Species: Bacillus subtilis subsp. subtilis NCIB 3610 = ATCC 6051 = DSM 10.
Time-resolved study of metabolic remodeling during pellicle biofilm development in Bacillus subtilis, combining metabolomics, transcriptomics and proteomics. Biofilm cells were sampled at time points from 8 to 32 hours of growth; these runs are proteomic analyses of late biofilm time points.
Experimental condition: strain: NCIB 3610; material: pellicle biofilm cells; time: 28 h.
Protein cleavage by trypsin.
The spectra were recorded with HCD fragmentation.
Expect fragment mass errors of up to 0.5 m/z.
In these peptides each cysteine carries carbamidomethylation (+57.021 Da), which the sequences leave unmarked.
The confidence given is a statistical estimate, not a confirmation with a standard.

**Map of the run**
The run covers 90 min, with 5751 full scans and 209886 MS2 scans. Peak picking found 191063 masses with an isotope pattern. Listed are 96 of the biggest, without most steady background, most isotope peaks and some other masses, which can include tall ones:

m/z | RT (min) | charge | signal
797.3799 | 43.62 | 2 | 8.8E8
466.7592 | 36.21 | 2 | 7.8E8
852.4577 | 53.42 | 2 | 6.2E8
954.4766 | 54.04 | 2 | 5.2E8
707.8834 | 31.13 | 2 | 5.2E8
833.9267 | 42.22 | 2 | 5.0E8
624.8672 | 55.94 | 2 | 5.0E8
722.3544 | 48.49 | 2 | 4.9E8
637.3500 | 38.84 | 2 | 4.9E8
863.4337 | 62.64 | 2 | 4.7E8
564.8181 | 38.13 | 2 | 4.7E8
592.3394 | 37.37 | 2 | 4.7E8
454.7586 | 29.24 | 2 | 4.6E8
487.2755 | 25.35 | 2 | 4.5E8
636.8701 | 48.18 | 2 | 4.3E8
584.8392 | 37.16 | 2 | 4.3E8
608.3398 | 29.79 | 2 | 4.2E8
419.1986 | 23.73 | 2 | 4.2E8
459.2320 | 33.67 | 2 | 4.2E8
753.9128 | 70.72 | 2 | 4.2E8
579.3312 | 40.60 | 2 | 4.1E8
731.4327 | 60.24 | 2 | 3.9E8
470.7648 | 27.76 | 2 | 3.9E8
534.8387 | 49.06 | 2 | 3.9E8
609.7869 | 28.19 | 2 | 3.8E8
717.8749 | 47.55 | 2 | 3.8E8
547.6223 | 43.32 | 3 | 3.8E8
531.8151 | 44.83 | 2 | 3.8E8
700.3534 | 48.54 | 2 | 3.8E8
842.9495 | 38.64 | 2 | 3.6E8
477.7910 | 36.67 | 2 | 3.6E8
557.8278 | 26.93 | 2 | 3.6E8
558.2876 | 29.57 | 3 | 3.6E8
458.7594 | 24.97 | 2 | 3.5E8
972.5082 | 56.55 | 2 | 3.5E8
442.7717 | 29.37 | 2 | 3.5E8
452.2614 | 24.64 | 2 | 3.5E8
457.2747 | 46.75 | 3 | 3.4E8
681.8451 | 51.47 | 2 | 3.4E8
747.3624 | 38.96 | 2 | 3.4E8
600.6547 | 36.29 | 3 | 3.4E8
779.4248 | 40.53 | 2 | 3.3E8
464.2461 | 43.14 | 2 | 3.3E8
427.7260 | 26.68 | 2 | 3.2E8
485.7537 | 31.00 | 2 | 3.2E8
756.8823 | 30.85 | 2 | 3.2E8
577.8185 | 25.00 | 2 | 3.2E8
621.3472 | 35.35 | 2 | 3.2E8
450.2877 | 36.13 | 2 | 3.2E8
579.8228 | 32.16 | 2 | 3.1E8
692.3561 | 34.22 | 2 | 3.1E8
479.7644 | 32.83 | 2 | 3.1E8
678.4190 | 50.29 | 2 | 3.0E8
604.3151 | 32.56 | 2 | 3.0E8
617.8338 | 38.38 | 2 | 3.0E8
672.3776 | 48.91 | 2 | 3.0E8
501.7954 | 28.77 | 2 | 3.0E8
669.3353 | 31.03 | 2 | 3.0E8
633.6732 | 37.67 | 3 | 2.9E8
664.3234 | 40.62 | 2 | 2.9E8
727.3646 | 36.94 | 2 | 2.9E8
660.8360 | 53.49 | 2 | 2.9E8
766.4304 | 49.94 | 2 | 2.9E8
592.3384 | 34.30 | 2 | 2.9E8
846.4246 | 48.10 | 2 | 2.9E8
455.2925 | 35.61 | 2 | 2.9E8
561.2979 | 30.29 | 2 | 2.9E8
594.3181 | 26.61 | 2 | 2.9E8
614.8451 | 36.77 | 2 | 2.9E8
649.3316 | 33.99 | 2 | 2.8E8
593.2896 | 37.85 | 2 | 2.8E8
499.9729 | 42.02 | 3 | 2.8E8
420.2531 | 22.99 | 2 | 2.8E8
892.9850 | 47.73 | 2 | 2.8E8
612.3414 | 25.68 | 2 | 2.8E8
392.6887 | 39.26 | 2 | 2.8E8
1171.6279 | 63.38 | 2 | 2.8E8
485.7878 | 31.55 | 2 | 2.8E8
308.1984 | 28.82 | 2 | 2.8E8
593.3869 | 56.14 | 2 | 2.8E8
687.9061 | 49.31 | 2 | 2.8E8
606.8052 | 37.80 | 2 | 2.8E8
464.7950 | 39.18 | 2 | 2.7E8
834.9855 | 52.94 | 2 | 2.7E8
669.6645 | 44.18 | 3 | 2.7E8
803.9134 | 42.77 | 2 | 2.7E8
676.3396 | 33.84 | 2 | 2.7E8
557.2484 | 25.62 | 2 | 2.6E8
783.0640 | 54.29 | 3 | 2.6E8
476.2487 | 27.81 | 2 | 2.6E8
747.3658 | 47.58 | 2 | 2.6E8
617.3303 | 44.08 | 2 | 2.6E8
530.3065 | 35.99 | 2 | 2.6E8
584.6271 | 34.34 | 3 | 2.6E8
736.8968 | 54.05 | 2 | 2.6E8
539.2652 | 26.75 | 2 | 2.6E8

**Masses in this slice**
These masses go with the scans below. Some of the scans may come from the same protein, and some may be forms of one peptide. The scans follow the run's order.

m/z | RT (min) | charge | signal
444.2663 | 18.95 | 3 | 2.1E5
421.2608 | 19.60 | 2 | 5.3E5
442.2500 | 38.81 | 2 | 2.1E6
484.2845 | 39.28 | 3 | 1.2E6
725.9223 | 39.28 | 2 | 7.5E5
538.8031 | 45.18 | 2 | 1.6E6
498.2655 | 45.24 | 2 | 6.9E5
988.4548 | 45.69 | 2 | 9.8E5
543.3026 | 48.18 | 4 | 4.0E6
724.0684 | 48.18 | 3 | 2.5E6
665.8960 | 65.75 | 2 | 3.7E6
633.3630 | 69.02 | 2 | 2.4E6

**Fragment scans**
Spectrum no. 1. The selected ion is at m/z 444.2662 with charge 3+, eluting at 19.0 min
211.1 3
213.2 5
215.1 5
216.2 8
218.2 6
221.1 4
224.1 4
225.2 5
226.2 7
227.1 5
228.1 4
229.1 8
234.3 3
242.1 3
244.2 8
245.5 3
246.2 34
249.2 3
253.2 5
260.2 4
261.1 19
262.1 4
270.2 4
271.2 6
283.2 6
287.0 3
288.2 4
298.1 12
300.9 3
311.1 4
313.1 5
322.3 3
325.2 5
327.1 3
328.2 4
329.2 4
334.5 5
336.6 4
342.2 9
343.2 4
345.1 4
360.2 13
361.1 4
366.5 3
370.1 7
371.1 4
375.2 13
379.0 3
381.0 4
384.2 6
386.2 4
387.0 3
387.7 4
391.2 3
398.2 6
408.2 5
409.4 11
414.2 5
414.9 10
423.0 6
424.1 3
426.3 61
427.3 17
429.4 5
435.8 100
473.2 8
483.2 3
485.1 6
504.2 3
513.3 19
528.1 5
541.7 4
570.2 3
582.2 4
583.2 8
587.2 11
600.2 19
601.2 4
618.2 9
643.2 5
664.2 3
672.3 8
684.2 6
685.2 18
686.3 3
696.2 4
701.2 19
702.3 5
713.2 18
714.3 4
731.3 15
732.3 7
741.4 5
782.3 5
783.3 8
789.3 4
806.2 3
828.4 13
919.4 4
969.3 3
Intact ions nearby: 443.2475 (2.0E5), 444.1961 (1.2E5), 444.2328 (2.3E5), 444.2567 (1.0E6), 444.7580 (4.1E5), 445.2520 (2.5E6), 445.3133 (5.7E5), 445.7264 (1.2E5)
Annotation:
ion	m/z
y2 +LK	260.2
y7	828.4
y7^2	414.9
b2 +IF	261.1
b4-H2O	485.1
b6-H2O	713.2
b5 or y5	600.2
y6 or b6	731.3
b6-H2O+i	714.3
Candidates:
- IFELPMNLLLK (prob. 0.90)
Protein: Sporulation kinase E (kinE, O31661)

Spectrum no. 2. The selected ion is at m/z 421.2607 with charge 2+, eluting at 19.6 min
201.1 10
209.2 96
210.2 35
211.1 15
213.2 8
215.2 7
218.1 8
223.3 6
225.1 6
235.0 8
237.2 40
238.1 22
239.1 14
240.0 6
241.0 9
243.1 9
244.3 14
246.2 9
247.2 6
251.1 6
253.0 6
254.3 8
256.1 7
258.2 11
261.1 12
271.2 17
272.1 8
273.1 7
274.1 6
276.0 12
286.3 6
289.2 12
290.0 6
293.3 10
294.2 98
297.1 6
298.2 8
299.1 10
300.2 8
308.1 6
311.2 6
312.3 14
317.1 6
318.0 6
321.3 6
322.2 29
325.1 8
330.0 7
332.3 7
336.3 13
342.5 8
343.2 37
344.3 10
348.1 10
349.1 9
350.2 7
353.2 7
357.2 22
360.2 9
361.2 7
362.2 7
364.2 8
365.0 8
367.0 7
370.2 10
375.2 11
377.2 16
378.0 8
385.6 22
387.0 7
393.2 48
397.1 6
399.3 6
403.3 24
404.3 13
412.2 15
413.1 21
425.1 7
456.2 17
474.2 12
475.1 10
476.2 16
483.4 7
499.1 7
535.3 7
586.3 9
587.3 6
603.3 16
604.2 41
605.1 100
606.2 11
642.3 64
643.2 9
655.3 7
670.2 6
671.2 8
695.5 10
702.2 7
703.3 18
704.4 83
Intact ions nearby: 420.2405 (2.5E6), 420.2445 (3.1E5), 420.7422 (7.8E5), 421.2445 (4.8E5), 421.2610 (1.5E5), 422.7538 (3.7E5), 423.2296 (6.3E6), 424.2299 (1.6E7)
Annotation:
ion	m/z
y2 +VK	246.2
y3 +P	343.2
y4 +L	456.2
y6 +GE	642.3
b5	499.1
b7 +PV	695.5
precursor-H2O^2	412.2
y6+i	643.2
Candidates:
- AKGELPVK (prob. 0.90)
Protein: Sporulation kinase E (kinE, O31661)

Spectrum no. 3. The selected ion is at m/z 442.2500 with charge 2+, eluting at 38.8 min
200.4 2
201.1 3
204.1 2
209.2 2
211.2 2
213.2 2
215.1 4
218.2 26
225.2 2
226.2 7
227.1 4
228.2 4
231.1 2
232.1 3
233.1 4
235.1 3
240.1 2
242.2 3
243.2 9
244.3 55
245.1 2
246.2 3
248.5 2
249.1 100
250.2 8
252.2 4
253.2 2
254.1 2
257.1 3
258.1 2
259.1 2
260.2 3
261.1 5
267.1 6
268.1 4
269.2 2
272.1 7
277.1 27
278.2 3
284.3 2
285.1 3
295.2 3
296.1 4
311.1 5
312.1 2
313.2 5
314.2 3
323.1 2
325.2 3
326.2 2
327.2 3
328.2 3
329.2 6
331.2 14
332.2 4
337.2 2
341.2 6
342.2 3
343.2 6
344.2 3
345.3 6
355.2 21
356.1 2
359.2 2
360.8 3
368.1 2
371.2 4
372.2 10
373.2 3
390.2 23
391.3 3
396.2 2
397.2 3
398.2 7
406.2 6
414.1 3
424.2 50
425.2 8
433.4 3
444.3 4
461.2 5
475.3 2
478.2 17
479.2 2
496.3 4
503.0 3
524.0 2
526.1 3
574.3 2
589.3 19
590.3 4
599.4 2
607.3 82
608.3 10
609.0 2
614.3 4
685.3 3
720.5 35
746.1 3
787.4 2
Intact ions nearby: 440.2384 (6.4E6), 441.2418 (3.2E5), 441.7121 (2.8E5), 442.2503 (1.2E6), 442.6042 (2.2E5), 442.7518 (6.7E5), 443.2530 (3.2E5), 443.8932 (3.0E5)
Annotation:
ion	m/z
y2 +AK	218.2
y3 +L	331.2
y4 +F	478.2
y5 +E	607.3
y6 +I	720.5
b2 +YI	277.1
b3 +E	406.2
y2-NH3	201.1
y3-H2O	313.2
y5-H2O	589.3
b2-H2O	259.1
a2	249.1
y4+i	479.2
y5+i	608.3
Candidates:
- YIEFLAK (prob. 0.99)
Protein: Sporulation kinase E (kinE, O31661)

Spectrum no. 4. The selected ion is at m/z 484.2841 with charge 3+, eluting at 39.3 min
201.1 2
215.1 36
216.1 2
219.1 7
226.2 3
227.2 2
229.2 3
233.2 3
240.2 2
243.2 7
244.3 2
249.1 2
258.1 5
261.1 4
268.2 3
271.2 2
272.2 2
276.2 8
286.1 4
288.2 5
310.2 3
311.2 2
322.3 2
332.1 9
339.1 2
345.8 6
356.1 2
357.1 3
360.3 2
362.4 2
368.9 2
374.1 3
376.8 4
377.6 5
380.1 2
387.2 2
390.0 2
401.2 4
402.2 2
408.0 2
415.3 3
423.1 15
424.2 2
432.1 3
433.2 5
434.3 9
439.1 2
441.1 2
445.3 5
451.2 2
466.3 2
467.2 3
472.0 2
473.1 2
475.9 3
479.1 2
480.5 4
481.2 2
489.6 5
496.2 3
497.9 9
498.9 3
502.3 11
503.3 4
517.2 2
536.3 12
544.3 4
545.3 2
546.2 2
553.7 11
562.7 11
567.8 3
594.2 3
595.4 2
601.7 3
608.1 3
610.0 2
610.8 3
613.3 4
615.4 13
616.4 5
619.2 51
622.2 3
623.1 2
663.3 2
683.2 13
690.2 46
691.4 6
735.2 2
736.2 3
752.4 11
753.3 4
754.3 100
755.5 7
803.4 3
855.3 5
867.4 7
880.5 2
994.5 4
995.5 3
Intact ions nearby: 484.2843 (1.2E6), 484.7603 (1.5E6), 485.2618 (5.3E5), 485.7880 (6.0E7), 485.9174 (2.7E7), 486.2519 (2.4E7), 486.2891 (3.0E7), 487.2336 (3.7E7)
Annotation:
ion	m/z
y2 +LR	288.2
y3 +I	401.2
y4 +T	502.3
y5 +L	615.4
y6 +H	752.4
y7 +Q	880.5
y8 +N	994.5
y8^2	497.9
y8^3	332.1
y9^2 +E	562.7
y10^2 +L	619.2
b2 +TI	215.1
y9-NH3^2 or y9-H2O^2	553.7
y4+i	503.3
y5+i	616.4
y6+i	753.3
Candidates:
- TILENQHLTILR (prob. 0.99)
Protein: Sporulation kinase E (kinE, O31661)

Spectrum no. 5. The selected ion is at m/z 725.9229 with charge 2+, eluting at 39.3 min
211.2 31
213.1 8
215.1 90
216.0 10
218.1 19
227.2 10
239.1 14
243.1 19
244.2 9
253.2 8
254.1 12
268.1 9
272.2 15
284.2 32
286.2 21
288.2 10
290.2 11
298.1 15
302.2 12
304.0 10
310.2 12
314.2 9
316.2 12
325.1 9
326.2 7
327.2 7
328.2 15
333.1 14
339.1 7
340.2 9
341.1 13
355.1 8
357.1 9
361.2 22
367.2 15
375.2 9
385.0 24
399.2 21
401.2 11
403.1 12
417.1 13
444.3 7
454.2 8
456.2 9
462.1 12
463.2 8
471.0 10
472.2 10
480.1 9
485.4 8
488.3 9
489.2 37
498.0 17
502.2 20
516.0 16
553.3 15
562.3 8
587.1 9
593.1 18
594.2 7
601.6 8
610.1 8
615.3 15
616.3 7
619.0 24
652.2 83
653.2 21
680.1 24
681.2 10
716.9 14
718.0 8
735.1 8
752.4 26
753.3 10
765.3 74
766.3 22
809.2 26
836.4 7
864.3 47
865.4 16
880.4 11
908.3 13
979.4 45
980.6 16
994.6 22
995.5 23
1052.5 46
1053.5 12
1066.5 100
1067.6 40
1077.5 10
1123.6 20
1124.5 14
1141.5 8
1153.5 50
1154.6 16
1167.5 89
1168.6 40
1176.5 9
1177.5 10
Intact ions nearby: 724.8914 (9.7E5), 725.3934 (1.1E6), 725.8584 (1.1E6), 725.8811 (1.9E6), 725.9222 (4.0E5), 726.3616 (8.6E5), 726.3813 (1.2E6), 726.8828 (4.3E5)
Same neutral mass as scan 4, at another charge and at about the same time. The peaks in common include scan 4's y4, y5, y6, y7, y8, y8^2, y9^2 and y10^2.
Annotation:
ion	m/z
y2 +LR	288.2
y3 +I	401.2
y4 +T	502.2
y5 +L	615.3
y6 +H	752.4
y7 +Q	880.4
y8 +N	994.6
y8^2	498.0
y9 +E	1123.6
y9^2	562.3
y10^2 +L	619.0
b2 +TI	215.1
b3 +L	328.2
b7	836.4
y10-H2O^2	610.1
b3-H2O	310.2
b5-H2O	553.3
precursor-H2O^2	716.9
y5+i	616.3
y6+i	753.3
y9+i	1124.5
Candidates:
- TILENQHLTILR (prob. 0.99)
Protein: Sporulation kinase E (kinE, O31661)

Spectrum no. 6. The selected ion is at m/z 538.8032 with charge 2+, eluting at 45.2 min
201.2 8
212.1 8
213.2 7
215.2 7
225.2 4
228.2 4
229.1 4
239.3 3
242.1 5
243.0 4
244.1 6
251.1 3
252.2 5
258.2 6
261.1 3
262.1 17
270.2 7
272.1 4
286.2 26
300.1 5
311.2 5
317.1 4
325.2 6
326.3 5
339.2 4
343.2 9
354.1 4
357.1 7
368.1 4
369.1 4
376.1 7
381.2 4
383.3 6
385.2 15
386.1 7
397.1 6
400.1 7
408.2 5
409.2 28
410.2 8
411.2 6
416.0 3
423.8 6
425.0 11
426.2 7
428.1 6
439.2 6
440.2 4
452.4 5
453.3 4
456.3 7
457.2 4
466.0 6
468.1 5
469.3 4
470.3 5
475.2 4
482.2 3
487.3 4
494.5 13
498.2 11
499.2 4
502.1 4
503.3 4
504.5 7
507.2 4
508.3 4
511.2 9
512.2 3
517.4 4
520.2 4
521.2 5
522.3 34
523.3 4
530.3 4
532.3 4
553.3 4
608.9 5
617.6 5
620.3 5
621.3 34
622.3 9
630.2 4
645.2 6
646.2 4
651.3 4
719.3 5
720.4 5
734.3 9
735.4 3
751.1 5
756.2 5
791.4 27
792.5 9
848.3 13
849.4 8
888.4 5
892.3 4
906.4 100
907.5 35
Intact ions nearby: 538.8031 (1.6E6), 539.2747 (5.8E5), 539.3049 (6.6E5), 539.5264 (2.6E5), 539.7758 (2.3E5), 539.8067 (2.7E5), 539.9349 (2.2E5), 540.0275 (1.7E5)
Annotation:
ion	m/z
y2 +DK	262.1
y3 +F	409.2
y4 +L	522.3
y5 +V	621.3
y6 +I	734.3
y7 +G	791.4
y8 +D	906.4
b3 +AVD	286.2
b4 +G	343.2
b5 +I	456.3
y2-H2O	244.1
a3	258.2
y3+i	410.2
y4+i	523.3
y5+i	622.3
y6+i	735.4
y7+i	792.5
y8+i	907.5
Candidates:
- AVDGIVLFDK (prob. 0.99)
Protein: Sporulation kinase E (kinE, O31661)

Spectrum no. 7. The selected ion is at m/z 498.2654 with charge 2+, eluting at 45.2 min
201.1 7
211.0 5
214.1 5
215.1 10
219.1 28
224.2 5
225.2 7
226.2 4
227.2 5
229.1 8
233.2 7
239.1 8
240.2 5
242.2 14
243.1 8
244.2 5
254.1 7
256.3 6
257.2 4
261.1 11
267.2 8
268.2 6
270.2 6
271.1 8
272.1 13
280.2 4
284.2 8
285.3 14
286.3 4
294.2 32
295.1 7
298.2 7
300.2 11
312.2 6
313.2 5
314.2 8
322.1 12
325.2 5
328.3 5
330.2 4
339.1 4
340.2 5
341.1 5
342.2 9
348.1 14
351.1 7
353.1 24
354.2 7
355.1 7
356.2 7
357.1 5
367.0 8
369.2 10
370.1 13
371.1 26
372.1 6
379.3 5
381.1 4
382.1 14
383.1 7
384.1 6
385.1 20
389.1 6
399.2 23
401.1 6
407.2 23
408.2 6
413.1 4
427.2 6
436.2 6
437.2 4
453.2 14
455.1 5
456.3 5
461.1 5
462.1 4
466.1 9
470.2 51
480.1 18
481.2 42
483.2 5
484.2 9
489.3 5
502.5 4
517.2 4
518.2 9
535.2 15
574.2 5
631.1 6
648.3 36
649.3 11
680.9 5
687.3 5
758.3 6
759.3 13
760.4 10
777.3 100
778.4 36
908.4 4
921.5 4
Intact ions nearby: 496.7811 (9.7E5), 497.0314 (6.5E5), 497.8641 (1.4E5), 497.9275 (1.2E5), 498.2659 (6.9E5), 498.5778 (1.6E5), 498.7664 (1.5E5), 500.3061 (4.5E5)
Annotation:
ion	m/z
y2 +FK	294.2
y3 +L	407.2
y4 +Q	535.2
y5 +L	648.3
y6 +E	777.3
y7 +M	908.4
b2 +SM	219.1
b3 +E	348.1
b4 +L	461.1
y4-NH3	518.2
b2-H2O	201.1
y3+i	408.2
y5+i	649.3
y6+i	778.4
Candidates:
- SMELQLFK (prob. 0.99)
Protein: Sporulation kinase E (kinE, O31661)

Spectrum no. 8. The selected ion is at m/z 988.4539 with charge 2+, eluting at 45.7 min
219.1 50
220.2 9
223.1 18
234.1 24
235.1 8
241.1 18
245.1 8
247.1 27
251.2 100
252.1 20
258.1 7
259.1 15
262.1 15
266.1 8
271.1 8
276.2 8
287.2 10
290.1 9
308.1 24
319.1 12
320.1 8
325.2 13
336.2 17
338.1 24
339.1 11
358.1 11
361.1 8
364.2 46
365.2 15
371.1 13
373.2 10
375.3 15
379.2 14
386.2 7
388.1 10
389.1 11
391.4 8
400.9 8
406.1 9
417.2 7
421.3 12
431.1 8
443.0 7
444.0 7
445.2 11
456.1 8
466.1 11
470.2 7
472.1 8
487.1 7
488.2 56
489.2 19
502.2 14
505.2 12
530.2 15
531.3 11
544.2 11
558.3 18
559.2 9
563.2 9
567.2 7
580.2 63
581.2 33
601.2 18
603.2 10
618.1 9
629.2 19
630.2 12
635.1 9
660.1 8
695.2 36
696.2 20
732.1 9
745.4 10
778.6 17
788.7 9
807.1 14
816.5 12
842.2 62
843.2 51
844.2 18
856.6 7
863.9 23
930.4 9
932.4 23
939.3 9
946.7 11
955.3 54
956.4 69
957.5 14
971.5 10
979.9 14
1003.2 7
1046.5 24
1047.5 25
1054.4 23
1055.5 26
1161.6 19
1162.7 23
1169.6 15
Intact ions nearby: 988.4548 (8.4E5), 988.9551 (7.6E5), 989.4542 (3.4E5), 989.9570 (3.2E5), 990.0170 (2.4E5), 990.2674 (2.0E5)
Annotation:
ion	m/z
y2 +YR	338.1
y3 +Q	466.1
y4 +N	580.2
y5 +D	695.2
y6 +F	842.2
y7 +L	955.3
y8 +V	1054.4
b2 +VF	247.1
b3 +N	361.1
b5 +GS	505.2
y4-NH3	563.2
b5-H2O	487.1
b5-NH3	488.2
b10-H2O	1003.2
a2	219.1
b5-NH3+i	489.2
y5+i	696.2
Candidates:
- VFNGSMDGNVLFDNQYR (prob. 0.99)
Protein: Sporulation kinase E (kinE, O31661)

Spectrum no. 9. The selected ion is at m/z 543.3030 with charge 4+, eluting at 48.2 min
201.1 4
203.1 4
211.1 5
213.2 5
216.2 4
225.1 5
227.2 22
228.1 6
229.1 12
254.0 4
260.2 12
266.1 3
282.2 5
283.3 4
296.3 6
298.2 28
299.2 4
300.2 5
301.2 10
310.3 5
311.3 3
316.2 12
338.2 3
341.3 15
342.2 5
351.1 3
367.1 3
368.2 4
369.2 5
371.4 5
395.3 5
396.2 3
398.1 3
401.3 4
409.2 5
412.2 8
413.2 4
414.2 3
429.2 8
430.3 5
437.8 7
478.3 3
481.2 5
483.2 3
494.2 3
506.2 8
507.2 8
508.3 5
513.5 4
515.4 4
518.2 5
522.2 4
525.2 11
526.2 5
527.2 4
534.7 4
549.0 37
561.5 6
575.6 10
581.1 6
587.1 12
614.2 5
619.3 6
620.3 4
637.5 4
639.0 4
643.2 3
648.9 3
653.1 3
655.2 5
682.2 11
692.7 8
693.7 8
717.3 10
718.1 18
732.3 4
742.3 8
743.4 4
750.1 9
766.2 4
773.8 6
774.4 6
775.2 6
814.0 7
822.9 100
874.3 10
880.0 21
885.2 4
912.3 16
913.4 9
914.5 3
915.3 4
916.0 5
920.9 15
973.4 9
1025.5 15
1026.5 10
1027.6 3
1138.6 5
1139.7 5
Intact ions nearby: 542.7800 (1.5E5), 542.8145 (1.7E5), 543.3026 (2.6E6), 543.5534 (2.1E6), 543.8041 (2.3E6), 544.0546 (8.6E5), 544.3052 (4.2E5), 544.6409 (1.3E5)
Annotation:
ion	m/z
y2 +IK	260.2
y4 +EE	518.2
y5 +H	655.2
y6 +S	742.3
y8 +GL	912.3
y9 +L	1025.5
y10 +I	1138.6
y12^2 +SH	682.2
y13^2 +A	717.3
y15^2 +PL	822.9
y15^3	549.0
y16^2 +N	880.0
b2 +II	227.2
y6+i	743.4
y8+i	913.4
y9+i	1026.5
Candidates:
- IIDANPLASHILGLSHEEIK (prob. 0.99)
Protein: Sporulation kinase E (kinE, O31661)

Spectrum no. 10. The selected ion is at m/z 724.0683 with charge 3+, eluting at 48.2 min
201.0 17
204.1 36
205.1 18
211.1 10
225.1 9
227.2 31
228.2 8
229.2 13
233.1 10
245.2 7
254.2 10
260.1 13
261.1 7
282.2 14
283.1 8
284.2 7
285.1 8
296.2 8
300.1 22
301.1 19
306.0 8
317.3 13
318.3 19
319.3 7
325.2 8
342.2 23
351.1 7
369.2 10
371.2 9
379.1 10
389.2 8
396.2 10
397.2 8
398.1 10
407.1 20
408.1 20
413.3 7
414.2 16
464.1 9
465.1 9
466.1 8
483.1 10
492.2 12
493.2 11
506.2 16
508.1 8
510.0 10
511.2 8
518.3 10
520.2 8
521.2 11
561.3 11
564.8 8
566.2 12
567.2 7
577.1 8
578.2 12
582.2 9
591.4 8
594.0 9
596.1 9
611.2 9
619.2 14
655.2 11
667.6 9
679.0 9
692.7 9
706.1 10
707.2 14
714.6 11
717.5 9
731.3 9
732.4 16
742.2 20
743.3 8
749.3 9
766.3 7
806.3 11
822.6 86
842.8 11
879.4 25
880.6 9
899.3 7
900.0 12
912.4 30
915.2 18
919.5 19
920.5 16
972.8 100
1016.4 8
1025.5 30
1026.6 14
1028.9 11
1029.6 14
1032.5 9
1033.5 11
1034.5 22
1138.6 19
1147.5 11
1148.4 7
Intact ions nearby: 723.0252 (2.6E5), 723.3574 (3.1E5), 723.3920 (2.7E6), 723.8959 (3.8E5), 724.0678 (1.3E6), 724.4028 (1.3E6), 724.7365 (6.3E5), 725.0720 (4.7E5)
The same neutral mass as scan 9, in a different charge state and at about the same time. Shared peaks include scan 9's y4, y5, y6, y8, y9, y10, y13^2 and y15^2.
Annotation:
ion	m/z
y2 +IK	260.1
y3 +E	389.2
y4 +E	518.3
y5 +H	655.2
y6 +S	742.2
y8 +GL	912.4
y9 +L	1025.5
y10 +I	1138.6
y13^2 +ASH	717.5
y15^2 +PL	822.6
y16^2 +N	879.4
y17^2 +A	915.2
y18^2 +D	972.8
b2 +II	227.2
b4 +DA	413.3
b10	1032.5
y3-H2O	371.2
y6+i	743.3
y9+i	1026.6
Candidates:
- IIDANPLASHILGLSHEEIK (prob. 0.99)
Protein: Sporulation kinase E (kinE, O31661)

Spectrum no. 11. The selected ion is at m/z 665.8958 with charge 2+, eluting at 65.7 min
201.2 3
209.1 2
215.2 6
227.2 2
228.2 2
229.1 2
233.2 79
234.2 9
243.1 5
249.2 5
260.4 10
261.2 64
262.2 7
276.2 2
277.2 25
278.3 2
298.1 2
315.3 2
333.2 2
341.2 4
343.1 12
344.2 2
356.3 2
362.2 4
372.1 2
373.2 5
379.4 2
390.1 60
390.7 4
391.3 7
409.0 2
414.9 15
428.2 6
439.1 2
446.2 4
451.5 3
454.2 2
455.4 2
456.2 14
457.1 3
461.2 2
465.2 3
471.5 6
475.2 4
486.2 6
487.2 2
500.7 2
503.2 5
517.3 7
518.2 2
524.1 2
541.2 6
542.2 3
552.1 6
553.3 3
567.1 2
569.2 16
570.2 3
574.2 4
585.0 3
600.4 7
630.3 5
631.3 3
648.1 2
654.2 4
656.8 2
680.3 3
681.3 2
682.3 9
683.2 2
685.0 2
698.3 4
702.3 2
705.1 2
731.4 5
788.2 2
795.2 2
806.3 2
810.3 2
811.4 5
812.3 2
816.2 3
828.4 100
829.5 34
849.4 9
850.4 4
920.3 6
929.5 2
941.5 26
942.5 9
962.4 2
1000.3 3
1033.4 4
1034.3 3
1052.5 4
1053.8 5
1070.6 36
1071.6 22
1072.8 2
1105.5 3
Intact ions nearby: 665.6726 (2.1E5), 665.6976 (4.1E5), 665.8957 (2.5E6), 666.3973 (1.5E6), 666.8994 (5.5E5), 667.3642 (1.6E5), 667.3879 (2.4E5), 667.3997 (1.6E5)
Same neutral mass as scan 1, at another charge, but 47 min later. Recurring here: scan 1's b2, y2, y7 and y7^2.
Annotation:
ion	m/z
y2 +LK	260.4
y7	828.4
y7^2	414.9
y9 +EL	1070.6
b2 +IF	261.2
b3 +E	390.1
b4 +L	503.2
y9-H2O	1052.5
b3-H2O	372.1
a2	233.2
a3	362.2
a4	475.2
y8 or b8-NH3	941.5
y7+i	829.5
Candidates:
- IFELPMNLLLK (prob. 0.99)
Protein: Sporulation kinase E (kinE, O31661)

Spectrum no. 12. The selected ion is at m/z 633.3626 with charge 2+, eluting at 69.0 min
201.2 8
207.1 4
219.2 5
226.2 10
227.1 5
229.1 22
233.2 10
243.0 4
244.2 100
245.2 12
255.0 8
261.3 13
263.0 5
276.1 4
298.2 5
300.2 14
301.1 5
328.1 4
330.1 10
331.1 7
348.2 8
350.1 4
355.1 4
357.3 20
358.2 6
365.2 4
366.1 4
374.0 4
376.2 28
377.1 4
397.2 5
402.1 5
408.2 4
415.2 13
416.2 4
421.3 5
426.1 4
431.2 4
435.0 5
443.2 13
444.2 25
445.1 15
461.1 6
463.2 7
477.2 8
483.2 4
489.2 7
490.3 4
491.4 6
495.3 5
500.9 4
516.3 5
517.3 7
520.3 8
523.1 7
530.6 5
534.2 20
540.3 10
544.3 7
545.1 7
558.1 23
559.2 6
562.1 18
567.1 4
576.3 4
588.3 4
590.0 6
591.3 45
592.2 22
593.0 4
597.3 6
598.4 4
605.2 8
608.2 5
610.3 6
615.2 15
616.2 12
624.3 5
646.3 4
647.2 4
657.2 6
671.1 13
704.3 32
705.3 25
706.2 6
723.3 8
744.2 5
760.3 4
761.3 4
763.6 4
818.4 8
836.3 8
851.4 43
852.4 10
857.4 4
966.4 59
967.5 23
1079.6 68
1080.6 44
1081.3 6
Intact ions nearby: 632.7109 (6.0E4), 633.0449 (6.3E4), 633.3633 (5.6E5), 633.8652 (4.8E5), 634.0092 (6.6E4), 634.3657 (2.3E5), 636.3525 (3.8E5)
Annotation:
ion	m/z
y2 +PK	244.2
y3 +I	357.3
y4 +S	444.2
y5 +F	591.3
y6 +L	704.3
y7 +F	851.4
y8 +D	966.4
y9 +L	1079.6
y9^2	540.3
b3 +SVL	300.2
b4 +D	415.2
b5 +F	562.1
y2-H2O	226.2
b4-H2O	397.2
b5-H2O	544.3
y3+i	358.2
b4+i	416.2
y5+i	592.2
y7+i	852.4
y8+i	967.5
y9+i	1080.6
Candidates:
- SVLDFLFSIPK (prob. 0.99)
Protein: Sporulation kinase E (kinE, O31661)

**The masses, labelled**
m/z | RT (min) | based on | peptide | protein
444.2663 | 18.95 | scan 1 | IFELPMNLLLK | kinE
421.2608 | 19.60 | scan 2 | AKGELPVK | kinE
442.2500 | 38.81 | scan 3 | YIEFLAK | kinE
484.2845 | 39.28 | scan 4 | TILENQHLTILR | kinE
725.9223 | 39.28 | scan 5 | TILENQHLTILR | kinE
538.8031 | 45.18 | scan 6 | AVDGIVLFDK | kinE
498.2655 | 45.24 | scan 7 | SMELQLFK | kinE
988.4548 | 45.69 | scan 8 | VFNGSMDGNVLFDNQYR | kinE
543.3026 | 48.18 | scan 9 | IIDANPLASHILGLSHEEIK | kinE
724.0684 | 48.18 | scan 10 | IIDANPLASHILGLSHEEIK | kinE
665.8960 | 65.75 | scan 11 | IFELPMNLLLK | kinE
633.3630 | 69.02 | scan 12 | SVLDFLFSIPK | kinE

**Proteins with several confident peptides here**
- Scans 1, 2, 3, 4, 5, 6, 7, 8, 9, 10, 11 and 12: 9 peptides of Sporulation kinase E (kinE, O31661). These scans cover residues 75-85, 116-122, 161-170, 222-229, 263-270, 305-315, 365-376 and 398-434 of its 738 residues.